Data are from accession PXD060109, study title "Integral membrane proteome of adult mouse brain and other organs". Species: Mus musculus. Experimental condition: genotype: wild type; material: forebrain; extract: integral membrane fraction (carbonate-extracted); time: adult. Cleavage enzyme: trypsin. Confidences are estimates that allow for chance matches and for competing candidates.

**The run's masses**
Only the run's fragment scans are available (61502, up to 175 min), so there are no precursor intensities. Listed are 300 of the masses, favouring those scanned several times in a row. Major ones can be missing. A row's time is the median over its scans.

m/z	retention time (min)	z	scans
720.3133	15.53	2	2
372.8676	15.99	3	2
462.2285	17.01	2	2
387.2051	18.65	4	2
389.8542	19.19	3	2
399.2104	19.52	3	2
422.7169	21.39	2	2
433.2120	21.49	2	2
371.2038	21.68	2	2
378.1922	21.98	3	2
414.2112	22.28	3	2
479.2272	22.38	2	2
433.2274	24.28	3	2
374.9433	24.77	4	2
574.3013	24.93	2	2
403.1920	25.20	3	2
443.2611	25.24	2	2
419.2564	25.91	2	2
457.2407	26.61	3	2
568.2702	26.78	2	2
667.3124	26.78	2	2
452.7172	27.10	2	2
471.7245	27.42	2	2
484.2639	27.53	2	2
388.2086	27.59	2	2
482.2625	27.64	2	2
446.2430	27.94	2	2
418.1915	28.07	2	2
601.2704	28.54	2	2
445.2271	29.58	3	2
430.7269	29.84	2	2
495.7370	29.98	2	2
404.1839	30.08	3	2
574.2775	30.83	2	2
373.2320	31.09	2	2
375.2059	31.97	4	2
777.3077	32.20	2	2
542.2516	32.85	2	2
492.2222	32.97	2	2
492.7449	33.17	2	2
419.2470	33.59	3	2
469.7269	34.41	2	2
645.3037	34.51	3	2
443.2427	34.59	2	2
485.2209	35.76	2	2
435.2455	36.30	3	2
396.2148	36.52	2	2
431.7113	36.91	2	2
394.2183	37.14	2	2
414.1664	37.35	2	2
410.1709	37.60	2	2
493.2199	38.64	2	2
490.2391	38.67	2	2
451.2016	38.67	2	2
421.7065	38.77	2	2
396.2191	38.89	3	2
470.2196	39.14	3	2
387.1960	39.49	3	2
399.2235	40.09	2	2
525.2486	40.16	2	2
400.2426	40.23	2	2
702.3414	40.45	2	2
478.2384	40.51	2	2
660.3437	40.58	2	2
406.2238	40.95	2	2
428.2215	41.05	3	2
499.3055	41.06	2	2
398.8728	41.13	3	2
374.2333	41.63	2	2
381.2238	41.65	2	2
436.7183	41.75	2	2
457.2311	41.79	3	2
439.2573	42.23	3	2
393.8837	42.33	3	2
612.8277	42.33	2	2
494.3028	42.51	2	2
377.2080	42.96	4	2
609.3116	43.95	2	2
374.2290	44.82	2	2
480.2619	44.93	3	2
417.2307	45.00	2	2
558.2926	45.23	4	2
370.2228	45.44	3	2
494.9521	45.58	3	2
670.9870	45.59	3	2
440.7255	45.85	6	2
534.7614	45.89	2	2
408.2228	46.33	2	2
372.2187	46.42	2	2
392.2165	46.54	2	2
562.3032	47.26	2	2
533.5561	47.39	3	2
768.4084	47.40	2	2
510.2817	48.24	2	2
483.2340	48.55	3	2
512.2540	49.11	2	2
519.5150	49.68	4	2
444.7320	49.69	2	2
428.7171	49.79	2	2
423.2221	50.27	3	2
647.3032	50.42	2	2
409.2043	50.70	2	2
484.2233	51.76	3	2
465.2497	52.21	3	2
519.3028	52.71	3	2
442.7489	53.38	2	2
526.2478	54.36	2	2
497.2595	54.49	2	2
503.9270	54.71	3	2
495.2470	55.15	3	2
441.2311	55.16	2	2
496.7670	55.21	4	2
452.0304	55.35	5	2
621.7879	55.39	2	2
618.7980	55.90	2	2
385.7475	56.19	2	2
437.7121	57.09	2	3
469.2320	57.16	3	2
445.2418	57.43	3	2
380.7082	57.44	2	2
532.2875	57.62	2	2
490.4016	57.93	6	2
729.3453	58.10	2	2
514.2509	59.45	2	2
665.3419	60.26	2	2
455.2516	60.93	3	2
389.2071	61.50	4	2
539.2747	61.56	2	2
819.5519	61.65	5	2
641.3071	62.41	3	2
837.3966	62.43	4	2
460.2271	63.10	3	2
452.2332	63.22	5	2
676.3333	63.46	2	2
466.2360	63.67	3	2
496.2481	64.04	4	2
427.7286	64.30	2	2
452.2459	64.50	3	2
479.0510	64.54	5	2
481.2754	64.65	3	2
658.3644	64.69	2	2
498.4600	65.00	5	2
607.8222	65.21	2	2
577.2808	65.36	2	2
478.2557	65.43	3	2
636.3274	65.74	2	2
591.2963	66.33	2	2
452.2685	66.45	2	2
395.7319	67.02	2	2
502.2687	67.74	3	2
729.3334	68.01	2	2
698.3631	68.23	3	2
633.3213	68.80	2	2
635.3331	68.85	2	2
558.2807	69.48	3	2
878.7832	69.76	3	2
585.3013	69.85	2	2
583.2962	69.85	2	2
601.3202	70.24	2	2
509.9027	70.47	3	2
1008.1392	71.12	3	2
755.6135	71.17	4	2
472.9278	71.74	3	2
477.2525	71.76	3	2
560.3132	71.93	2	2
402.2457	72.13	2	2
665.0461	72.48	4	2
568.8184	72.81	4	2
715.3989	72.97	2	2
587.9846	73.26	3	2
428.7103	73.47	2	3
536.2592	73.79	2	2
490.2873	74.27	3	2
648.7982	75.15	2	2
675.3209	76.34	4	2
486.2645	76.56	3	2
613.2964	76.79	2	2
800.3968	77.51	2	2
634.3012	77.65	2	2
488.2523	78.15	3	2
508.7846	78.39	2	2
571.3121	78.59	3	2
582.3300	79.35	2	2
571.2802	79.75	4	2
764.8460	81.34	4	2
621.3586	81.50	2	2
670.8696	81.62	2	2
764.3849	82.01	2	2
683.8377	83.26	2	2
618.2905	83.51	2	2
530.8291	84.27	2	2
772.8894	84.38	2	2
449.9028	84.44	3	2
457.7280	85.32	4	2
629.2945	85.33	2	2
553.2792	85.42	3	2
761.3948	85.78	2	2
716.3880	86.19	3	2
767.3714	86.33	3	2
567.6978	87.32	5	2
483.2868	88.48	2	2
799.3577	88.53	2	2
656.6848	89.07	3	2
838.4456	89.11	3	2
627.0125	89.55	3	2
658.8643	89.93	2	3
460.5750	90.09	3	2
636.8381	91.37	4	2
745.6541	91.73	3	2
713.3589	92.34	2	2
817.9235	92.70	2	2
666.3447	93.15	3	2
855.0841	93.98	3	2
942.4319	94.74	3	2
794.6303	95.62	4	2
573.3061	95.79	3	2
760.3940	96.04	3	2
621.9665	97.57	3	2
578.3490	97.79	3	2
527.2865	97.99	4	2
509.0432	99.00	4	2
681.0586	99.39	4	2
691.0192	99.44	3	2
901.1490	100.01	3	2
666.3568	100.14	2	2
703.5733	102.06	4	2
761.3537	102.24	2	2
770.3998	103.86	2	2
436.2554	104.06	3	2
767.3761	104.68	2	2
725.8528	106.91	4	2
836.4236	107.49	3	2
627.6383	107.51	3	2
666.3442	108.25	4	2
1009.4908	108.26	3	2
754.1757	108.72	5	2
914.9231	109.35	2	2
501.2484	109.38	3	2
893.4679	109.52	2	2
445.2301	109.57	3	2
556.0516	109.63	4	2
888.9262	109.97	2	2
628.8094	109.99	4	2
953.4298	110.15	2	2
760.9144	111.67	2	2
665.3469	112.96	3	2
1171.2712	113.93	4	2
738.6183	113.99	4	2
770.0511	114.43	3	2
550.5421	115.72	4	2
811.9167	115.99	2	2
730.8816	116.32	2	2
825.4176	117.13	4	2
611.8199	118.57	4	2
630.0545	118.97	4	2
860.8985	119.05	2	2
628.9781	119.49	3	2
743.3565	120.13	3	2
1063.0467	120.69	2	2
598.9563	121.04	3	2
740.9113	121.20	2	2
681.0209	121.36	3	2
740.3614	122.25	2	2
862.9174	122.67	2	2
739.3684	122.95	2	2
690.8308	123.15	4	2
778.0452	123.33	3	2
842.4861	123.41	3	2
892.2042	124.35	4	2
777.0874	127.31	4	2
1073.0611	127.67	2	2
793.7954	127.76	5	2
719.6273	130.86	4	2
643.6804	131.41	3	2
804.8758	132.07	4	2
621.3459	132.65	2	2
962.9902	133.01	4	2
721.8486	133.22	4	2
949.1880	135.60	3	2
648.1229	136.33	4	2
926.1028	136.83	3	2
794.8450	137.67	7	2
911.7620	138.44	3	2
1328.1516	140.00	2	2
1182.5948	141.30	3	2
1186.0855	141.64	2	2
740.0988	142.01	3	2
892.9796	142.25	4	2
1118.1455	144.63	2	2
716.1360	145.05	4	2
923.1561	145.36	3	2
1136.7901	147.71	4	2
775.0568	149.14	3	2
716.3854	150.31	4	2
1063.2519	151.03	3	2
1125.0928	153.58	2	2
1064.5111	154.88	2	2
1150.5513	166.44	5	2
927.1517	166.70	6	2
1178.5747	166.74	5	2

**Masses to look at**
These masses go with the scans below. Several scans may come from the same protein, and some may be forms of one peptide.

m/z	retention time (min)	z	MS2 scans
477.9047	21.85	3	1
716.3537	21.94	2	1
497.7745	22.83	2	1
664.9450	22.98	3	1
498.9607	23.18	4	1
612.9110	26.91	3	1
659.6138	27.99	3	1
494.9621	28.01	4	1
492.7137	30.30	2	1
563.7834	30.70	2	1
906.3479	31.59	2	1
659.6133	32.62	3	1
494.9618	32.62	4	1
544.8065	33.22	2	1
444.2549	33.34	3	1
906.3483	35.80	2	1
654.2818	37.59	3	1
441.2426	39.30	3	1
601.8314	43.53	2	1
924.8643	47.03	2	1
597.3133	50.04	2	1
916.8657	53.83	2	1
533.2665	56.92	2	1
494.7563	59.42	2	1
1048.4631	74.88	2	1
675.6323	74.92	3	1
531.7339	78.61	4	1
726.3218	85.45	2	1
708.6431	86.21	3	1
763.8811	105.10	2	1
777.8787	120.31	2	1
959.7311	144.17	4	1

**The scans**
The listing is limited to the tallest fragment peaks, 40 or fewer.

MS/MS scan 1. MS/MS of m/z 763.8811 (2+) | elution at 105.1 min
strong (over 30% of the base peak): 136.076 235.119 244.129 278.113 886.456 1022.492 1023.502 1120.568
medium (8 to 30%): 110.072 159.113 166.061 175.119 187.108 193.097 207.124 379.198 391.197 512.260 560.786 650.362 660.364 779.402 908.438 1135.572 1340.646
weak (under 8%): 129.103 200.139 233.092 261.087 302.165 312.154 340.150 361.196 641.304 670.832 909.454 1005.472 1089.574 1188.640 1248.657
Putative IDs:
1. SVGYPHPEWIWR (99%)
Protein: Neuroplastin (Nptn, P97300)
Annotated peaks: 175.119 (y1+) | 361.196 (y2+) | 660.364 (y4+) | 886.456 (y6+) | 1023.502 (y7+) | 512.260 (y7++) | 1120.568 (y8+) | 560.786 (y8++) | 1340.646 (y10+) | 670.832 (y10++) | 187.108 (b2+) | 244.129 (b3+) | 641.304 (b6+) | 312.154 (b6-H2O++) | 159.113 (a2+) | 207.124 (PH-CO internal) | 235.119 (PH internal) | 110.072 (imm. H) | 136.076 (imm. Y)

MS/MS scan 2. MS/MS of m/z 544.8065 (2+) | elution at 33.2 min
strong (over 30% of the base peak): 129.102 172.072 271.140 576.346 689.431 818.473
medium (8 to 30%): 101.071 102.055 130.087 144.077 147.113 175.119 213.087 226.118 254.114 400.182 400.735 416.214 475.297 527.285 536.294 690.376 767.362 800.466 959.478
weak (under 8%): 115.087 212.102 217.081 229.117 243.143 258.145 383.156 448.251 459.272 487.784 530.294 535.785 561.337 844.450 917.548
Putative IDs:
1. NGVELTATRK (99%)
Protein: Neuroplastin (Nptn, P97300)
Annotated peaks: 147.113 (y1+) | 475.297 (y4+) | 576.346 (y5+) | 689.431 (y6+) | 818.473 (y7+) | 917.548 (y8+) | 459.272 (y8++) | 487.784 (y9++) | 172.072 (b2+) | 271.140 (b3+) | 400.182 (b4+) | 129.102 (y1-H2O+) | 130.087 (y1-NH3+) | 800.466 (y7-H2O+) | 400.735 (y7-H2O++) | 254.114 (b3-NH3+) | 383.156 (b4-NH3+) | 144.077 (a2+) | 243.143 (a3+) | 536.294 (precursor-NH3++) | 229.117 (VE internal) | 102.055 (imm. E)

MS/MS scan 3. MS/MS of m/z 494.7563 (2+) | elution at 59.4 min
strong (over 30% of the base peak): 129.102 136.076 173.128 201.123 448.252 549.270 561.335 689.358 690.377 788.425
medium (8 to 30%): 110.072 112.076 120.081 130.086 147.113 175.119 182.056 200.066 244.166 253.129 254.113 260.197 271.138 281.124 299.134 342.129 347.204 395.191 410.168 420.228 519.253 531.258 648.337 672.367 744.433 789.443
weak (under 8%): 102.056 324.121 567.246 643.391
Putative IDs:
1. (+27.99)-NGVELTATR (75%)
Protein: Neuroplastin (Nptn, P97300), if the peptide is right
Annotated peaks: 175.119 (y1+) | 347.204 (y3+) | 448.252 (y4+) | 561.335 (y5+) | 690.377 (y6+) | 789.443 (y7+) | 200.066 (b2+) | 299.134 (b3+) | 672.367 (y6-H2O+) | 182.056 (b2-H2O+) | 281.124 (b3-H2O+) | 410.168 (b4-H2O+) | 271.138 (a3+) | 102.056 (imm. E)

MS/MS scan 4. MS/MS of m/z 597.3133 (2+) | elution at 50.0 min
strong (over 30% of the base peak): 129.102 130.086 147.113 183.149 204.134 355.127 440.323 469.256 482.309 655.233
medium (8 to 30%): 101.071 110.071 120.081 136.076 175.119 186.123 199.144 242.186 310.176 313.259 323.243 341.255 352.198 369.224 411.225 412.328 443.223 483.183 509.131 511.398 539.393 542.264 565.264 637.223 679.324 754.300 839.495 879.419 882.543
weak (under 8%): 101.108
Putative IDs:
1. KLVVVGDGAC(+47.98)GK (90%)
Protein: Rho-related GTP-binding protein RhoB (Rhob, P62746)
Annotated peaks: 147.113 (y1+) | 204.134 (y2+) | 355.127 (y3+) | 483.183 (y5+) | 655.233 (y7+) | 754.300 (y8+) | 242.186 (b2+) | 341.255 (b3+) | 440.323 (b4+) | 539.393 (b5+) | 839.495 (b9+) | 129.102 (y1-H2O+) | 130.086 (y1-NH3+) | 186.123 (y2-H2O+) | 637.223 (y7-H2O+) | 323.243 (b3-H2O+) | 101.108 (a1+) | 313.259 (a3+) | 412.328 (a4+) | 511.398 (a5+) | 199.144 (VV internal)

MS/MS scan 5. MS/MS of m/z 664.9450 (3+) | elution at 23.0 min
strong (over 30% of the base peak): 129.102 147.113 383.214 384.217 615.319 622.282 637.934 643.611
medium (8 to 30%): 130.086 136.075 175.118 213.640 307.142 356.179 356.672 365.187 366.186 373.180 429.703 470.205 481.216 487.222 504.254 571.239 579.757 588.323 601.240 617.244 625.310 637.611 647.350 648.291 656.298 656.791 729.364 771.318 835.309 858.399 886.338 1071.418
Putative IDs:
1. RSENKNEGQDAM(+15.99)M(+15.99)YC(+57.02)K (99%)
Protein: Neuroplastin (Nptn, P97300)
Annotated peaks: 147.113 (y1+) | 307.142 (y2+) | 470.205 (y3+) | 617.244 (y4+) | 835.309 (y6+) | 373.180 (b3+) | 487.222 (b4+) | 615.319 (b5+) | 729.364 (b6+) | 365.187 (b6++) | 858.399 (b7+) | 429.703 (b7++) | 579.757 (b10++) | 129.102 (y1-H2O+) | 130.086 (y1-NH3+) | 771.318 (y6-CH4SO+) | 886.338 (y7-CH4SO+) | 1071.418 (y9-CH4SO+) | 356.179 (b6-H2O++) | 356.672 (b6-NH3++) | 571.239 (b10-NH3++) | 643.611 (precursor-CH4SO+++) | 136.075 (imm. Y)

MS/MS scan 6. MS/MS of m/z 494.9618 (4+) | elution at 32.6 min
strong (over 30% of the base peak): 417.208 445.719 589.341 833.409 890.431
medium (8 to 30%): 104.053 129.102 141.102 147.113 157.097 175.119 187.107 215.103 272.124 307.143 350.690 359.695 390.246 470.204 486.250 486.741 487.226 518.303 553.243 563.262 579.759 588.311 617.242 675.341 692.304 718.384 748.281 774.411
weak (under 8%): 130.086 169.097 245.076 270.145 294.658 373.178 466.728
Compared with scan 5, this peptide measures about 16.00 Da lighter. The peaks in common include that scan's b3+, b4+, b10++, y1+, y2+, y3+ and y4+.
Putative IDs:
1. RSENKNEGQDAMM(+15.99)YC(+57.02)K (90%)
2. RSENKNEGQDAM(+15.99)MYC(+57.02)K (5%)
The doubt is over which residue is modified.
Protein: Neuroplastin (Nptn, P97300)
Annotated peaks for the first candidate: 147.113 (y1+) | 307.143 (y2+) | 470.204 (y3+) | 617.242 (y4+) | 748.281 (y5+) | 373.178 (b3+) | 487.226 (b4+) | 579.759 (b10++) | 129.102 (y1-H2O+) | 130.086 (y1-NH3+) | 553.243 (y4-CH4SO+) | 104.053 (imm. M)

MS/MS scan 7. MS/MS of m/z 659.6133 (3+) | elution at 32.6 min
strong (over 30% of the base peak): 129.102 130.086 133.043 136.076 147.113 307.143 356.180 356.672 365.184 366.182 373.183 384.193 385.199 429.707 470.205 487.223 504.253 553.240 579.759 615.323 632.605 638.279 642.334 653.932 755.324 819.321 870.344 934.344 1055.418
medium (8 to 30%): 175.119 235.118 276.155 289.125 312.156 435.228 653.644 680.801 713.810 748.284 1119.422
Same neutral mass as scan 6, in a different charge state and at about the same time. Recurring here: scan 6's b3+, b4+, b10++, y1+, y2+, y3+ and y5+.
Putative IDs:
1. RSENKNEGQDAMM(+15.99)YC(+57.02)K (90%)
2. RSENKNEGQDAM(+15.99)MYC(+57.02)K (5%)
The doubt is over which residue is modified.
Protein: Neuroplastin (Nptn, P97300)
Annotated peaks for the first candidate: 147.113 (y1+) | 307.143 (y2+) | 470.205 (y3+) | 748.284 (y5+) | 819.321 (y6+) | 934.344 (y7+) | 1119.422 (y9+) | 373.183 (b3+) | 487.223 (b4+) | 615.323 (b5+) | 365.184 (b6++) | 429.707 (b7++) | 579.759 (b10++) | 680.801 (b12++) | 129.102 (y1-H2O+) | 130.086 (y1-NH3+) | 553.240 (y4-CH4SO+) | 755.324 (y6-CH4SO+) | 870.344 (y7-CH4SO+) | 356.180 (b6-H2O++) | 356.672 (b6-NH3++) | 638.279 (precursor-CH4SO+++) | 653.932 (precursor-NH3+++) | 133.043 (imm. C(cam)) | 136.076 (imm. Y)

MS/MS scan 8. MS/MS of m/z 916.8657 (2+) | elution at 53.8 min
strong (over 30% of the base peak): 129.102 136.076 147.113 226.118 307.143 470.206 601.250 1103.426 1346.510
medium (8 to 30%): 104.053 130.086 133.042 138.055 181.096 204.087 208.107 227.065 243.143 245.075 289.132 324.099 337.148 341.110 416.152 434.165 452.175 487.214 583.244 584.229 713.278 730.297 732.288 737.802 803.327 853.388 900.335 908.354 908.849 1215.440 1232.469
Against scan 7, this peptide measures about 144.10 Da lighter. Shared peaks include scan 7's y1+, y2+ and y3+.
Putative IDs:
1. (+27.99)-SENKNEGQDAMMYC(+57.02)K (75%)
2. S(+27.99)ENKNEGQDAMMYC(+57.02)K (10%)
The doubt is over which residue is modified.
Protein: Neuroplastin (Nptn, P97300)
Annotated peaks for the first candidate: 147.113 (y1+) | 307.143 (y2+) | 470.206 (y3+) | 732.288 (y5+) | 803.327 (y6+) | 1103.426 (y9+) | 1346.510 (y11+) | 737.802 (y12++) | 245.075 (b2+) | 487.214 (b4+) | 601.250 (b5+) | 730.297 (b6+) | 1232.469 (b11+) | 129.102 (y1-H2O+) | 130.086 (y1-NH3+) | 289.132 (y2-H2O+) | 900.335 (y7-H2O+) | 227.065 (b2-H2O+) | 341.110 (b3-H2O+) | 583.244 (b5-H2O+) | 584.229 (b5-NH3+) | 713.278 (b6-NH3+) | 1215.440 (b11-NH3+) | 908.354 (precursor-NH3++) | 243.143 (NK internal) | 324.099 (YC(+57.02) internal) | 104.053 (imm. M) | 133.042 (imm. C(cam)) | 136.076 (imm. Y) | 908.849 (precursor-NH3++ M+1)

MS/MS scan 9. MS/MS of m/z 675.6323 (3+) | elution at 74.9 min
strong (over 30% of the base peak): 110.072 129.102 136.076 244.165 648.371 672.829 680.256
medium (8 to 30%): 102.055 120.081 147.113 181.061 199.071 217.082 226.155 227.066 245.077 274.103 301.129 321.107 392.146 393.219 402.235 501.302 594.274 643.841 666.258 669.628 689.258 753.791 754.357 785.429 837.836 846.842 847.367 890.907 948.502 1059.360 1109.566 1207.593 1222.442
Putative IDs:
1. EDSGEYHC(+57.02)VYHFVSAPK (99%)
Protein: Neuroplastin (Nptn, P97300)
Annotated peaks: 147.113 (y1+) | 244.165 (y2+) | 402.235 (y4+) | 501.302 (y5+) | 648.371 (y6+) | 785.429 (y7+) | 393.219 (y7++) | 948.502 (y8+) | 1207.593 (y10+) | 672.829 (y11++) | 754.357 (y12++) | 890.907 (y15++) | 594.274 (y15+++) | 245.077 (b2+) | 689.258 (b11++) | 129.102 (y1-H2O+) | 226.155 (y2-H2O+) | 227.066 (b2-H2O+) | 1222.442 (b10-H2O+) | 680.256 (b11-H2O++) | 753.791 (b12-H2O++) | 846.842 (b14-H2O++) | 102.055 (a1+) | 217.082 (a2+) | 669.628 (precursor-H2O+++) | 274.103 (SGE internal) | 301.129 (YH internal) | 110.072 (imm. H) | 120.081 (imm. F) | 136.076 (imm. Y)

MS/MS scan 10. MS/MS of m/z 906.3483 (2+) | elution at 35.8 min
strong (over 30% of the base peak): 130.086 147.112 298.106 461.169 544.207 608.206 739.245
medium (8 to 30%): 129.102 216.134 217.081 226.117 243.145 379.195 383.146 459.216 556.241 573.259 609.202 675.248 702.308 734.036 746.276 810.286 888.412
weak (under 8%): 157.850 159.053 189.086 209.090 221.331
Putative IDs:
1. SENKNEGQDAMM(+15.99)YC(+47.98)K (65%)
2. SENKNEGQDAM(+15.99)MYC(+47.98)K (20%)
The doubt is over which residue is modified.
Protein: Neuroplastin (Nptn, P97300)
Annotated peaks for the first candidate: 147.112 (y1+) | 298.106 (y2+) | 461.169 (y3+) | 608.206 (y4+) | 739.245 (y5+) | 810.286 (y6+) | 217.081 (b2+) | 459.216 (b4+) | 573.259 (b5+) | 702.308 (b6+) | 129.102 (y1-H2O+) | 130.086 (y1-NH3+) | 544.207 (y4-CH4SO+) | 675.248 (y5-CH4SO+) | 556.241 (b5-NH3+) | 189.086 (a2+) | 243.145 (NK internal)

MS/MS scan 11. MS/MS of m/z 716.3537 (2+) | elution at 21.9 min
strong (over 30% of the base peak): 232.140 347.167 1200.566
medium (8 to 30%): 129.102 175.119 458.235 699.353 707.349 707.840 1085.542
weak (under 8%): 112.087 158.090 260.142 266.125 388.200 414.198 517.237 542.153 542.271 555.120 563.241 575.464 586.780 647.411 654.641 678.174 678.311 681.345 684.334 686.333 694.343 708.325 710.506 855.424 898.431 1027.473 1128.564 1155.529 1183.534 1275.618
Putative IDs:
1. MKQEPVRTDDGR (99%)
Protein: Rho-related GTP-binding protein RhoB (Rhob, P62746)
Annotated peaks: 175.119 (y1+) | 232.140 (y2+) | 347.167 (y3+) | 563.241 (y5+) | 458.235 (y8++) | 586.780 (y10++) | 260.142 (b2+) | 388.200 (b3+) | 517.237 (b4+) | 1085.542 (b9+) | 1200.566 (b10+) | 158.090 (y1-NH3+) | 898.431 (y8-NH3+) | 1027.473 (y9-NH3+) | 1155.529 (y10-NH3+) | 1183.534 (b10-NH3+) | 707.349 (precursor-H2O++) | 707.840 (precursor-NH3++) | 684.334 (PVRTDD internal) | 112.087 (imm. R-NH3)

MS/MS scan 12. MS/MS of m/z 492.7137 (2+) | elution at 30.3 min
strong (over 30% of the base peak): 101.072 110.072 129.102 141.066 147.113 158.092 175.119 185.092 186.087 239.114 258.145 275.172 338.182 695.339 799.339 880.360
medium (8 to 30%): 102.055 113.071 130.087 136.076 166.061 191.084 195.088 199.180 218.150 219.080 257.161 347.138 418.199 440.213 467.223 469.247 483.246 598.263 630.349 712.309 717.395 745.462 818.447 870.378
Putative IDs:
1. NASNMEYR (99%)
Protein: Neuroplastin (Nptn, P97300)
Annotated peaks: 175.119 (y1+) | 338.182 (y2+) | 467.223 (y3+) | 598.263 (y4+) | 712.309 (y5+) | 799.339 (y6+) | 870.378 (y7+) | 186.087 (b2+) | 158.092 (a2+) | 102.055 (imm. E) | 136.076 (imm. Y)

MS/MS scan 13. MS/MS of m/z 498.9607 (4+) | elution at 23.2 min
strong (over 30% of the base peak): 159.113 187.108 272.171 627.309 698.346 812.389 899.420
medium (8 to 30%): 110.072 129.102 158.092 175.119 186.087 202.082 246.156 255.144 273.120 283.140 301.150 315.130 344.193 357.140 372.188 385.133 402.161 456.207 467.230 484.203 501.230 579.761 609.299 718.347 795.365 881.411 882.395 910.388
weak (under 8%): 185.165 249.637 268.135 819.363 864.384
Putative IDs:
1. RSENKNEGQDAM(+15.99)M(+15.99)YC(+57.02)K (60%)
Protein: Neuroplastin (Nptn, P97300), if the peptide is right
Annotated peaks: 579.761 (b10++) | 129.102 (y1-H2O+)

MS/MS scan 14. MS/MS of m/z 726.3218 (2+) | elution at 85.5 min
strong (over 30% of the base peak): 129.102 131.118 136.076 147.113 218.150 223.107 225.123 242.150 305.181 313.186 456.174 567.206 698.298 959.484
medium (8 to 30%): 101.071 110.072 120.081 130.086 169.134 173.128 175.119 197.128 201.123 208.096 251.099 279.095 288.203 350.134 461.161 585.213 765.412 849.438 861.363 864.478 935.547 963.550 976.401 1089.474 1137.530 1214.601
Putative IDs:
1. IQAYDYLEC(+47.98)SAK (90%)
Protein: Rho-related GTP-binding protein RhoB (Rhob, P62746)
Annotated peaks: 147.113 (y1+) | 218.150 (y2+) | 305.181 (y3+) | 456.174 (y4+) | 585.213 (y5+) | 698.298 (y6+) | 861.363 (y7+) | 242.150 (b2+) | 313.186 (b3+) | 129.102 (y1-H2O+) | 130.086 (y1-NH3+) | 201.123 (y2-NH3+) | 567.206 (y5-H2O+) | 225.123 (b2-NH3+) | 279.095 (YD internal) | 350.134 (AYD internal) | 101.071 (imm. Q) | 136.076 (imm. Y)

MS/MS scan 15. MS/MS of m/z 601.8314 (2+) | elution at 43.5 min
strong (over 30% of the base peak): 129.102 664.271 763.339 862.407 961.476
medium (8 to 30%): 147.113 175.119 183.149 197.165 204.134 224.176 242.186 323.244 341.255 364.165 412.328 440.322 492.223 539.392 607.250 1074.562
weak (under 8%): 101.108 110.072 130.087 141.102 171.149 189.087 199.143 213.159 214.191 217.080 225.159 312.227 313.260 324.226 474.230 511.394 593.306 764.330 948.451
Relative to scan 4, the neutral mass is about 9.04 Da heavier. Shared peaks include that scan's b2+, b3+, b4+, b5+, y1+ and y2+. Moved by the same mass: that scan's y3+ to 364.165, y5+ to 492.223, y7+ to 664.271, y8+ to 763.339.
Putative IDs:
1. KLVVVGDGAC(+57.02)GK (99%)
Protein: Rho-related GTP-binding protein RhoB (Rhob, P62746)
Annotated peaks: 147.113 (y1+) | 204.134 (y2+) | 364.165 (y3+) | 492.223 (y5+) | 607.250 (y6+) | 664.271 (y7+) | 763.339 (y8+) | 862.407 (y9+) | 961.476 (y10+) | 1074.562 (y11+) | 242.186 (b2+) | 341.255 (b3+) | 440.322 (b4+) | 539.392 (b5+) | 129.102 (y1-H2O+) | 130.087 (y1-NH3+) | 224.176 (b2-H2O+) | 225.159 (b2-NH3+) | 323.244 (b3-H2O+) | 324.226 (b3-NH3+) | 101.108 (a1+) | 214.191 (a2+) | 313.260 (a3+) | 412.328 (a4+) | 511.394 (a5+) | 171.149 (VV-CO internal) | 199.143 (VV internal) | 213.159 (LV internal) | 312.227 (LVV internal)

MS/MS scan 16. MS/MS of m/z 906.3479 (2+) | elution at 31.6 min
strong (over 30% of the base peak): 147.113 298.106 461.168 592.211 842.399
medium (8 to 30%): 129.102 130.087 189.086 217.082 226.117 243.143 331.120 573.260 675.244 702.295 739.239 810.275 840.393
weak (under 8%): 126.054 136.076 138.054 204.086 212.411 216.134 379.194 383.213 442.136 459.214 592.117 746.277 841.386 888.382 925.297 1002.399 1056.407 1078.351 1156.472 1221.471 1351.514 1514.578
Putative IDs:
1. SENKNEGQDAM(+15.99)MYC(+47.98)K (75%)
2. SENKNEGQDAMM(+15.99)YC(+47.98)K (15%)
The doubt is over which residue is modified.
Protein: Neuroplastin (Nptn, P97300)
Annotated peaks for the first candidate: 147.113 (y1+) | 298.106 (y2+) | 461.168 (y3+) | 592.211 (y4+) | 739.239 (y5+) | 810.275 (y6+) | 925.297 (y7+) | 217.082 (b2+) | 331.120 (b3+) | 459.214 (b4+) | 573.260 (b5+) | 702.295 (b6+) | 1002.399 (b9+) | 1351.514 (b12+) | 1514.578 (b13+) | 129.102 (y1-H2O+) | 130.087 (y1-NH3+) | 675.244 (y5-CH4SO+) | 746.277 (y6-CH4SO+) | 1056.407 (b10-NH3+) | 1156.472 (b11-CH4SO+) | 189.086 (a2+) | 243.143 (NK internal) | 136.076 (imm. Y)

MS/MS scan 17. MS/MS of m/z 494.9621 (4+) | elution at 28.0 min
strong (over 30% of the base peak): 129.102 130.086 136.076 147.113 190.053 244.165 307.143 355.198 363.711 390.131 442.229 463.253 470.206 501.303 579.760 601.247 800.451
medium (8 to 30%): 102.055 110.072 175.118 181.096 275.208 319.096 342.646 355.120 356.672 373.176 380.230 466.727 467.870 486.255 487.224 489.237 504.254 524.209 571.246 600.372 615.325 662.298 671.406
Same precursor as scan 6, but 5 min earlier. A modification may sit on another residue here, which would move the fragments between the two sites. Recurring here: that scan's b4+, b10++, y1+, y2+ and y3+.
Putative IDs:
1. RSENKNEGQDAM(+15.99)MYC(+57.02)K (95%)
Protein: Neuroplastin (Nptn, P97300)
Annotated peaks: 147.113 (y1+) | 307.143 (y2+) | 470.206 (y3+) | 601.247 (y4+) | 487.224 (b4+) | 615.325 (b5+) | 579.760 (b10++) | 129.102 (y1-H2O+) | 130.086 (y1-NH3+) | 356.672 (b6-NH3++) | 571.246 (b10-NH3++) | 102.055 (imm. E) | 136.076 (imm. Y)

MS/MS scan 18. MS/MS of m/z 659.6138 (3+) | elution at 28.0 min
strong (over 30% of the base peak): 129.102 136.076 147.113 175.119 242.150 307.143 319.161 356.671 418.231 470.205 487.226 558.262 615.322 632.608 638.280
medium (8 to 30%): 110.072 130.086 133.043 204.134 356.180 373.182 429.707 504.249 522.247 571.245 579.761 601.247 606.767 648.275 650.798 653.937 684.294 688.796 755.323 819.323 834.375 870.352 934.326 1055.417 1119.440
The same neutral mass as scan 17, in a different charge state and at about the same time. The peaks in common include that scan's b4+, b5+, b10++, y1+, y2+, y3+ and y4+.
Putative IDs:
1. RSENKNEGQDAM(+15.99)MYC(+57.02)K (98%)
Protein: Neuroplastin (Nptn, P97300)
Annotated peaks: 147.113 (y1+) | 307.143 (y2+) | 470.205 (y3+) | 601.247 (y4+) | 819.323 (y6+) | 373.182 (b3+) | 487.226 (b4+) | 615.322 (b5+) | 429.707 (b7++) | 522.247 (b9++) | 579.761 (b10++) | 688.796 (b12++) | 129.102 (y1-H2O+) | 130.086 (y1-NH3+) | 755.323 (y6-CH4SO+) | 870.352 (y7-CH4SO+) | 356.180 (b6-H2O++) | 356.671 (b6-NH3++) | 571.245 (b10-NH3++) | 606.767 (b11-NH3++) | 638.280 (precursor-CH4SO+++) | 653.937 (precursor-NH3+++) | 133.043 (imm. C(cam)) | 136.076 (imm. Y)

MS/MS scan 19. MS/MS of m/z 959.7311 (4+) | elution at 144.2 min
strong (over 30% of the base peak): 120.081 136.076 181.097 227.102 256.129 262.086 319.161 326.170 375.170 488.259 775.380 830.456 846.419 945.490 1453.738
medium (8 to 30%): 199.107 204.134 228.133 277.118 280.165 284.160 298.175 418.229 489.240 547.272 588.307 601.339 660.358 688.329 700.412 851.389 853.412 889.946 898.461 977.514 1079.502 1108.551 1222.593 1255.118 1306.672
Putative IDs:
1. TC(+57.02)LLIVFSKDEFPEVYVPTVFENYVADIEVDGK (99%)
Protein: Rho-related GTP-binding protein RhoB (Rhob, P62746)
Annotated peaks: 204.134 (y2+) | 319.161 (y3+) | 418.229 (y4+) | 547.272 (y5+) | 660.358 (y6+) | 775.380 (y7+) | 846.419 (y8+) | 945.490 (y9+) | 1108.551 (y10+) | 1222.593 (y11+) | 262.086 (b2+) | 375.170 (b3+) | 601.339 (b5+) | 700.412 (b6+) | 1306.672 (b11+) | 1453.738 (b12+) | 889.946 (b15++) | 181.097 (PT-H2O internal) | 199.107 (PT internal) | 227.102 (PE internal) | 277.118 (EF internal) | 280.165 (VPT-H2O internal) | 298.175 (VPT internal) | 326.170 (PEV internal) | 688.329 (PTVFEN internal) | 120.081 (imm. F) | 136.076 (imm. Y)

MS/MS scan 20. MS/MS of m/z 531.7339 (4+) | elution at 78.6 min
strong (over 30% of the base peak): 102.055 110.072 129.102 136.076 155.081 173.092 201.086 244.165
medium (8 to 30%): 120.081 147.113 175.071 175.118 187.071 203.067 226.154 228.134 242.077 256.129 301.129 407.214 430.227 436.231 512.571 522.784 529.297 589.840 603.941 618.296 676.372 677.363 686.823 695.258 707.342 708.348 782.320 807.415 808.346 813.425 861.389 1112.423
Putative IDs:
1. AEDSGEYHC(+57.02)VYHFVS(+27.99)APK (85%)
Protein: Neuroplastin (Nptn, P97300)
Annotated peaks: 147.113 (y1+) | 244.165 (y2+) | 430.227 (y4+) | 529.297 (y5+) | 676.372 (y6+) | 813.425 (y7+) | 407.214 (y7++) | 618.296 (y10++) | 686.823 (y11++) | 512.571 (y12+++) | 861.389 (y14++) | 201.086 (b2+) | 129.102 (y1-H2O+) | 226.154 (y2-H2O+) | 173.092 (a2+) | 175.071 (DS-CO internal) | 187.071 (GE internal) | 203.067 (DS internal) | 301.129 (YH internal) | 102.055 (imm. E) | 110.072 (imm. H) | 120.081 (imm. F) | 136.076 (imm. Y)

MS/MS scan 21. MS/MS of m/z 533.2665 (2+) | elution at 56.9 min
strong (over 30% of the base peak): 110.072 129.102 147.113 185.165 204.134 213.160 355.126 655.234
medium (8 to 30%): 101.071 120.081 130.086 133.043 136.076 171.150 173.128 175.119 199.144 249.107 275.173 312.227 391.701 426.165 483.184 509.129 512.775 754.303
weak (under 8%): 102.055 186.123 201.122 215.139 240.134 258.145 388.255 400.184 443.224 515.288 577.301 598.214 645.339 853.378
Against scan 4, this peptide measures about 128.09 Da lighter. Recurring here: that scan's y1+, y2+, y3+, y5+, y7+ and y8+. Shifted by that mass: that scan's b3+ to 213.160 (b2+ here), b4+ to 312.227 (b3+ here).
Putative IDs:
1. LVVVGDGAC(+47.98)GK (90%)
Protein: Rho-related GTP-binding protein RhoB (Rhob, P62746)
Annotated peaks: 147.113 (y1+) | 204.134 (y2+) | 355.126 (y3+) | 426.165 (y4+) | 483.184 (y5+) | 598.214 (y6+) | 655.234 (y7+) | 754.303 (y8+) | 853.378 (y9+) | 213.160 (b2+) | 312.227 (b3+) | 129.102 (y1-H2O+) | 130.086 (y1-NH3+) | 186.123 (y2-H2O+) | 185.165 (a2+) | 171.150 (VV-CO internal) | 199.144 (VV internal)

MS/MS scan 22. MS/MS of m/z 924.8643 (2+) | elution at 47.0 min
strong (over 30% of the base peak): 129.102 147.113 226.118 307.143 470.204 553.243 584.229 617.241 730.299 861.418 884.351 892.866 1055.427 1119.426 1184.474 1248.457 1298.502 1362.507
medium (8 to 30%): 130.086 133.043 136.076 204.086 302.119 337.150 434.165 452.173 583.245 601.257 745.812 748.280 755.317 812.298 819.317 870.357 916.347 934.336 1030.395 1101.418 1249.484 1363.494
Against scan 7, the neutral mass is about 128.10 Da lighter. The peaks in common include scan 7's y1+, y2+, y3+, y5+, y6+, y7+ and y9+.
Putative IDs:
1. (+27.99)-SENKNEGQDAMM(+15.99)YC(+57.02)K (90%)
Protein: Neuroplastin (Nptn, P97300)
Annotated peaks: 147.113 (y1+) | 307.143 (y2+) | 470.204 (y3+) | 617.241 (y4+) | 748.280 (y5+) | 819.317 (y6+) | 934.336 (y7+) | 1119.426 (y9+) | 1248.457 (y10+) | 1362.507 (y11+) | 745.812 (y12++) | 601.257 (b5+) | 730.299 (b6+) | 1030.395 (b9+) | 129.102 (y1-H2O+) | 130.086 (y1-NH3+) | 553.243 (y4-CH4SO+) | 755.317 (y6-CH4SO+) | 1055.427 (y9-CH4SO+) | 1101.418 (y9-H2O+) | 1184.474 (y10-CH4SO+) | 1298.502 (y11-CH4SO+) | 583.245 (b5-H2O+) | 584.229 (b5-NH3+) | 892.866 (precursor-CH4SO++) | 916.347 (precursor-NH3++) | 133.043 (imm. C(cam)) | 136.076 (imm. Y)

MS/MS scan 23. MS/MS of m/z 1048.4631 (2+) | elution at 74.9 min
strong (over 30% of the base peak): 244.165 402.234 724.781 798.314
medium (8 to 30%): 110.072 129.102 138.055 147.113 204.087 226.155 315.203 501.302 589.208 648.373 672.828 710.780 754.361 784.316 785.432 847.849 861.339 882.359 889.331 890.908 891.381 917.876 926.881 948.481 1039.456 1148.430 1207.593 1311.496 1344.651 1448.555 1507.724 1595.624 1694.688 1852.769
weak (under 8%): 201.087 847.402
Compared with scan 20, this peptide measures about 27.99 Da lighter. Shared peaks include scan 20's b2+, y1+ and y2+. Shifted by that mass, divided by the ion's charge: that scan's y4+ to 402.234, y5+ to 501.302, y6+ to 648.373, y7+ to 785.432, y11++ to 672.828.
Putative IDs:
1. AEDSGEYHC(+57.02)VYHFVSAPK (99%)
Protein: Neuroplastin (Nptn, P97300)
Annotated peaks: 147.113 (y1+) | 244.165 (y2+) | 315.203 (y3+) | 402.234 (y4+) | 501.302 (y5+) | 648.373 (y6+) | 785.432 (y7+) | 1207.593 (y10+) | 1344.651 (y11+) | 672.828 (y11++) | 1507.724 (y12+) | 754.361 (y12++) | 890.908 (y15++) | 201.087 (b2+) | 589.208 (b6+) | 889.331 (b8+) | 1148.430 (b10+) | 1311.496 (b11+) | 1448.555 (b12+) | 724.781 (b12++) | 1595.624 (b13+) | 798.314 (b13++) | 1694.688 (b14+) | 847.849 (b14++) | 1852.769 (b16+) | 926.881 (b16++) | 129.102 (y1-H2O+) | 226.155 (y2-H2O+) | 882.359 (b15-H2O++) | 917.876 (b16-H2O++) | 861.339 (a8+) | 1039.456 (precursor-H2O++) | 110.072 (imm. H)

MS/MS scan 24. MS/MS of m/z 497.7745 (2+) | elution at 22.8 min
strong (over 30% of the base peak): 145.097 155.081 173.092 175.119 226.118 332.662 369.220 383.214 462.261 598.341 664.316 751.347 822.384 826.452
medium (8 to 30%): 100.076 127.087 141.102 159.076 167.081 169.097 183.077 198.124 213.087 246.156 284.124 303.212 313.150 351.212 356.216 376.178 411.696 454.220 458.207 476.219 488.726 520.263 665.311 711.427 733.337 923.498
Putative IDs:
1. APDITGHKR (99%)
Protein: Neuroplastin (Nptn, P97300)
Annotated peaks: 175.119 (y1+) | 303.212 (y2+) | 598.341 (y5+) | 711.427 (y6+) | 356.216 (y6++) | 826.452 (y7+) | 923.498 (y8+) | 462.261 (y8++) | 169.097 (b2+) | 284.124 (b3+) | 141.102 (a2+)

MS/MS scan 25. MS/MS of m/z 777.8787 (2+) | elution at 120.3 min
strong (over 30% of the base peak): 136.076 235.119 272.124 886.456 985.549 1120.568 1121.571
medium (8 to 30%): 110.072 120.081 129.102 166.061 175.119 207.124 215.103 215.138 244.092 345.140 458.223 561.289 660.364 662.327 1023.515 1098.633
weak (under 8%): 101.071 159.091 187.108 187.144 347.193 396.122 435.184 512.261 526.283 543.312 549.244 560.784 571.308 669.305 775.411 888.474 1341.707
Against scan 1, the neutral mass is about 28.00 Da heavier. The peaks in common include that scan's y1+, y4+, y6+, y7+, y7++, y8+ and y8++. Shifted by that mass: that scan's b2+ to 215.103, b3+ to 272.124, b6+ to 669.305.
Putative IDs:
1. (+27.99)-SVGYPHPEWIWR (65%)
2. S(+27.99)VGYPHPEWIWR (25%)
The doubt is over which residue is modified.
Protein: Neuroplastin (Nptn, P97300)
Annotated peaks for the first candidate: 175.119 (y1+) | 660.364 (y4+) | 886.456 (y6+) | 1023.515 (y7+) | 512.261 (y7++) | 1120.568 (y8+) | 560.784 (y8++) | 215.103 (b2+) | 272.124 (b3+) | 435.184 (b4+) | 669.305 (b6+) | 187.108 (a2+) | 207.124 (PH-CO internal) | 235.119 (PH internal) | 110.072 (imm. H) | 136.076 (imm. Y) | 159.091 (imm. W) | 561.289 (y8++ M+1) | 1121.571 (y8+ M+1)

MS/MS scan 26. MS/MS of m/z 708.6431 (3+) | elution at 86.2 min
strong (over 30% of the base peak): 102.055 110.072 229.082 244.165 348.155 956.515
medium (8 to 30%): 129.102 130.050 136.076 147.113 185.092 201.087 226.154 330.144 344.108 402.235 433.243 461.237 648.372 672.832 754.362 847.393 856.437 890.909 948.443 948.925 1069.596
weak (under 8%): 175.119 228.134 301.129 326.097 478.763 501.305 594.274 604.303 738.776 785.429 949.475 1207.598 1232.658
Relative to scan 23, the neutral mass is about 28.00 Da heavier. Shared peaks include scan 23's y4+, y5+, y6+, y7+, y10+, y11++, y12++ and y15++. Shifted by that mass, divided by the ion's charge: that scan's b2+ to 229.082, b12++ to 738.776.
Putative IDs:
1. (+27.99)-AEDSGEYHC(+57.02)VYHFVSAPK (85%)
Protein: Neuroplastin (Nptn, P97300)
Annotated peaks: 147.113 (y1+) | 244.165 (y2+) | 402.235 (y4+) | 501.305 (y5+) | 648.372 (y6+) | 785.429 (y7+) | 1207.598 (y10+) | 604.303 (y10++) | 672.832 (y11++) | 754.362 (y12++) | 847.393 (y14++) | 890.909 (y15++) | 594.274 (y15+++) | 229.082 (b2+) | 344.108 (b3+) | 738.776 (b12++) | 129.102 (y1-H2O+) | 226.154 (y2-H2O+) | 326.097 (b3-H2O+) | 201.087 (a2+) | 301.129 (YH internal) | 102.055 (imm. E) | 110.072 (imm. H) | 136.076 (imm. Y)

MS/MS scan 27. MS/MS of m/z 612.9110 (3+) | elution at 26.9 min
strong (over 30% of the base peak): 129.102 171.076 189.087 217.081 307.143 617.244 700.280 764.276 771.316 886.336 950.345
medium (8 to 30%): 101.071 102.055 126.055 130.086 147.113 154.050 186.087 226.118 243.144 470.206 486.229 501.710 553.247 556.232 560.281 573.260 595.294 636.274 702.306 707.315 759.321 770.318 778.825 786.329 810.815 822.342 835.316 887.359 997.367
Compared with scan 22, this peptide measures about 12.00 Da lighter. Shared peaks include scan 22's y1+, y2+, y3+ and y4+.
Putative IDs:
1. SENKNEGQDAM(+15.99)M(+15.99)YC(+57.02)K (99%)
Protein: Neuroplastin (Nptn, P97300)
Annotated peaks: 147.113 (y1+) | 307.143 (y2+) | 470.206 (y3+) | 617.244 (y4+) | 764.276 (y5+) | 835.316 (y6+) | 950.345 (y7+) | 217.081 (b2+) | 573.260 (b5+) | 702.306 (b6+) | 759.321 (b7+) | 501.710 (b9++) | 129.102 (y1-H2O+) | 130.086 (y1-NH3+) | 553.247 (y4-CH4SO+) | 700.280 (y5-CH4SO+) | 771.316 (y6-CH4SO+) | 556.232 (b5-NH3+) | 189.087 (a2+) | 186.087 (GQ internal) | 243.144 (NK internal) | 486.229 (ENKN internal) | 101.071 (imm. Q) | 102.055 (imm. E)

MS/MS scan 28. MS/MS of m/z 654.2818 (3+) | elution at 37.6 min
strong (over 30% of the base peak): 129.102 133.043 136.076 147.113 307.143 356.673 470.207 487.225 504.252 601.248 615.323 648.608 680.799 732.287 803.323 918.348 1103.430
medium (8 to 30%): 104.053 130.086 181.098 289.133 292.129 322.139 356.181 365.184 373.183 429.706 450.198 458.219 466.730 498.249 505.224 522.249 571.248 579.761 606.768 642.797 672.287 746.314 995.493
Against scan 7, the neutral mass is about 15.99 Da lighter. The peaks in common include scan 7's b5+, b6++, b7++, b10++, b12++, y1+, y2+ and y3+. Moved by the same mass: that scan's y5+ to 732.287, y6+ to 803.323, y7+ to 918.348, y9+ to 1103.430.
Putative IDs:
1. RSENKNEGQDAMMYC(+57.02)K (99%)
Protein: Neuroplastin (Nptn, P97300)
Annotated peaks: 147.113 (y1+) | 307.143 (y2+) | 470.207 (y3+) | 601.248 (y4+) | 732.287 (y5+) | 803.323 (y6+) | 918.348 (y7+) | 1103.430 (y9+) | 373.183 (b3+) | 487.225 (b4+) | 615.323 (b5+) | 365.184 (b6++) | 429.706 (b7++) | 458.219 (b8++) | 522.249 (b9++) | 579.761 (b10++) | 680.799 (b12++) | 746.314 (b13++) | 129.102 (y1-H2O+) | 130.086 (y1-NH3+) | 289.133 (y2-H2O+) | 356.181 (b6-H2O++) | 356.673 (b6-NH3++) | 571.248 (b10-NH3++) | 606.768 (b11-NH3++) | 672.287 (b12-NH3++) | 648.608 (precursor-NH3+++) | 104.053 (imm. M) | 133.043 (imm. C(cam)) | 136.076 (imm. Y)

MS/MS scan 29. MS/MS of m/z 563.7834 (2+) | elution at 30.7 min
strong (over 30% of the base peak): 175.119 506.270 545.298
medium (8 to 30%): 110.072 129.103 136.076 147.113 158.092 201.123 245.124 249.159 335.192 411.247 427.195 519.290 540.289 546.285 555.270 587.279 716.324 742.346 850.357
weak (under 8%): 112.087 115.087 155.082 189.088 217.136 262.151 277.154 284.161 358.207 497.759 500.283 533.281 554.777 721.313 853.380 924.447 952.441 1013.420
Putative IDs:
1. DLRSDEHVR (99%)
Protein: Rho-related GTP-binding protein RhoB (Rhob, P62746)
Annotated peaks: 175.119 (y1+) | 411.247 (y3+) | 540.289 (y4+) | 742.346 (y6+) | 506.270 (y8++) | 587.279 (b5+) | 716.324 (b6+) | 853.380 (b7+) | 427.195 (b7++) | 952.441 (b8+) | 158.092 (y1-NH3+) | 497.759 (y8-NH3++) | 201.123 (a2+) | 924.447 (a8+) | 554.777 (precursor-H2O++) | 555.270 (precursor-NH3++) | 110.072 (imm. H) | 112.087 (imm. R-NH3)

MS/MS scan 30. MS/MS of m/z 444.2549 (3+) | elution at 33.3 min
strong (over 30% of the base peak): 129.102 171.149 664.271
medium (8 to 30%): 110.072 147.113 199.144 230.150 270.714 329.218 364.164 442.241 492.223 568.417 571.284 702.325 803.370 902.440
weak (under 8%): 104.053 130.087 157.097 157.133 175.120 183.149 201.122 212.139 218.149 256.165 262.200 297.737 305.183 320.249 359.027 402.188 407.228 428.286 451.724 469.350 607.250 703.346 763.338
Relative to scan 15, this peptide measures about 128.09 Da heavier. Recurring here: that scan's y1+, y3+, y5+, y6+, y7+ and y8+. Shifted by that mass: that scan's b3+ to 469.350 (b4+ here), b4+ to 568.417 (b5+ here).
Putative IDs:
1. KKLVVVGDGAC(+57.02)GK (99%)
Protein: Rho-related GTP-binding protein RhoB (Rhob, P62746)
Annotated peaks: 147.113 (y1+) | 364.164 (y3+) | 492.223 (y5+) | 607.250 (y6+) | 664.271 (y7+) | 763.338 (y8+) | 129.102 (b2++) | 469.350 (b4+) | 568.417 (b5+) | 130.087 (y1-NH3+) | 157.097 (VG internal) | 171.149 (VV-CO internal) | 199.144 (VV internal) | 256.165 (VVG internal)

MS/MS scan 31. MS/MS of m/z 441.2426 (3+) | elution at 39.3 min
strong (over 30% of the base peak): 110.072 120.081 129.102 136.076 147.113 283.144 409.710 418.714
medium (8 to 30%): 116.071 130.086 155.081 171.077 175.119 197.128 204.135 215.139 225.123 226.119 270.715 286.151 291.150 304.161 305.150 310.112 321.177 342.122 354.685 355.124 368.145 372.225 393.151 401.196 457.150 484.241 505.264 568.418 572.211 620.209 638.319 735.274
Putative IDs:
1. KKLVVVGDGAC(+47.98)GK (40%)
Protein: Rho-related GTP-binding protein RhoB (Rhob, P62746), if the peptide is right
Annotated peaks: 147.113 (y1+) | 204.135 (y2+) | 129.102 (b2++) | 568.418 (b5+) | 130.086 (y1-NH3+)

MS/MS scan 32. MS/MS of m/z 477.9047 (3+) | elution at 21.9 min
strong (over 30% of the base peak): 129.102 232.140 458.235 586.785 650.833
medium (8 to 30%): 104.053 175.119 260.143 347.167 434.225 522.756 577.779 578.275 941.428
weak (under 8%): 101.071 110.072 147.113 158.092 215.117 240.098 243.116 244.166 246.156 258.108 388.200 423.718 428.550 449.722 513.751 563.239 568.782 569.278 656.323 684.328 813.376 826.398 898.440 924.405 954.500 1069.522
Same neutral mass as scan 11, at another charge and at about the same time. Shared peaks include that scan's b2+, b3+, y1+, y2+, y3+, y5+, y8++ and y10++.
Putative IDs:
1. MKQEPVRTDDGR (99%)
Protein: Rho-related GTP-binding protein RhoB (Rhob, P62746)
Annotated peaks: 175.119 (y1+) | 232.140 (y2+) | 347.167 (y3+) | 563.239 (y5+) | 458.235 (y8++) | 522.756 (y9++) | 586.785 (y10++) | 650.833 (y11++) | 434.225 (y11+++) | 260.143 (b2+) | 388.200 (b3+) | 158.092 (y1-NH3+) | 898.440 (y8-NH3+) | 449.722 (y8-NH3++) | 513.751 (y9-H2O++) | 577.779 (y10-H2O++) | 578.275 (y10-NH3++) | 243.116 (b2-NH3+) | 240.098 (QE-H2O internal) | 258.108 (QE internal) | 684.328 (PVRTDD internal) | 101.071 (imm. Q) | 104.053 (imm. M)

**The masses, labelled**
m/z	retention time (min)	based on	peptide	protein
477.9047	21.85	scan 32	MKQEPVRTDDGR	Rhob
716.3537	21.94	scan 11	MKQEPVRTDDGR	Rhob
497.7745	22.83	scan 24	APDITGHKR	Nptn
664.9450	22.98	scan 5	RSENKNEGQDAM(+15.99)M(+15.99)YC(+57.02)K	Nptn
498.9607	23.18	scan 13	RSENKNEGQDAM(+15.99)M(+15.99)YC(+57.02)K (uncertain)	Nptn, if the peptide is right
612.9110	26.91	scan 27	SENKNEGQDAM(+15.99)M(+15.99)YC(+57.02)K	Nptn
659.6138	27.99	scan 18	RSENKNEGQDAM(+15.99)MYC(+57.02)K	Nptn
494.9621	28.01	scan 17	RSENKNEGQDAM(+15.99)MYC(+57.02)K	Nptn
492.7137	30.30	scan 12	NASNMEYR	Nptn
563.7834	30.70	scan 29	DLRSDEHVR	Rhob
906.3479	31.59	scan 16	SENKNEGQDAM(+15.99)MYC(+47.98)K (site uncertain)	Nptn
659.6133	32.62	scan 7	RSENKNEGQDAMM(+15.99)YC(+57.02)K (site uncertain)	Nptn
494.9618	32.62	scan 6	RSENKNEGQDAMM(+15.99)YC(+57.02)K (site uncertain)	Nptn
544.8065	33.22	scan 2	NGVELTATRK	Nptn
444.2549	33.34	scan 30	KKLVVVGDGAC(+57.02)GK	Rhob
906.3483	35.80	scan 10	SENKNEGQDAMM(+15.99)YC(+47.98)K (site uncertain)	Nptn
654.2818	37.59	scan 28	RSENKNEGQDAMMYC(+57.02)K	Nptn
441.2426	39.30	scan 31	KKLVVVGDGAC(+47.98)GK (only a guess)	Rhob, if the peptide is right
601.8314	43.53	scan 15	KLVVVGDGAC(+57.02)GK	Rhob
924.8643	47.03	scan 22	(+27.99)-SENKNEGQDAMM(+15.99)YC(+57.02)K	Nptn
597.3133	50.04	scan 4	KLVVVGDGAC(+47.98)GK	Rhob
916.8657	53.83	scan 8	(+27.99)-SENKNEGQDAMMYC(+57.02)K (site uncertain)	Nptn
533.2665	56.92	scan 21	LVVVGDGAC(+47.98)GK	Rhob
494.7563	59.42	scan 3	(+27.99)-NGVELTATR (uncertain)	Nptn, if the peptide is right
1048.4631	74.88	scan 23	AEDSGEYHC(+57.02)VYHFVSAPK	Nptn
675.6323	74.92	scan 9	EDSGEYHC(+57.02)VYHFVSAPK	Nptn
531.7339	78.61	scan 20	AEDSGEYHC(+57.02)VYHFVS(+27.99)APK	Nptn
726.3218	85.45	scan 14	IQAYDYLEC(+47.98)SAK	Rhob
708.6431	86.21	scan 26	(+27.99)-AEDSGEYHC(+57.02)VYHFVSAPK	Nptn
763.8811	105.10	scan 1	SVGYPHPEWIWR	Nptn
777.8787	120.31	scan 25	(+27.99)-SVGYPHPEWIWR (site uncertain)	Nptn
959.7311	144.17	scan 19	TC(+57.02)LLIVFSKDEFPEVYVPTVFENYVADIEVDGK	Rhob

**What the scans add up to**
- Scans 1, 2, 5, 6, 7, 8, 9, 10, 12, 16, 17, 18, 20, 22, 23, 24, 25, 26, 27 and 28: 8 peptides of Neuroplastin (Nptn, P97300). These scans cover residues 186-203, 209-226 and 236-271 of its 397 residues. Scans 3 and 13 may belong here too.
- Scans 4, 11, 14, 15, 19, 21, 29, 30 and 32: 7 peptides of Rho-related GTP-binding protein RhoB (Rhob, P62746). These scans cover residues 6-51, 120-128, 134-145 and 151-162 of its 196 residues. Scan 31 may belong here too.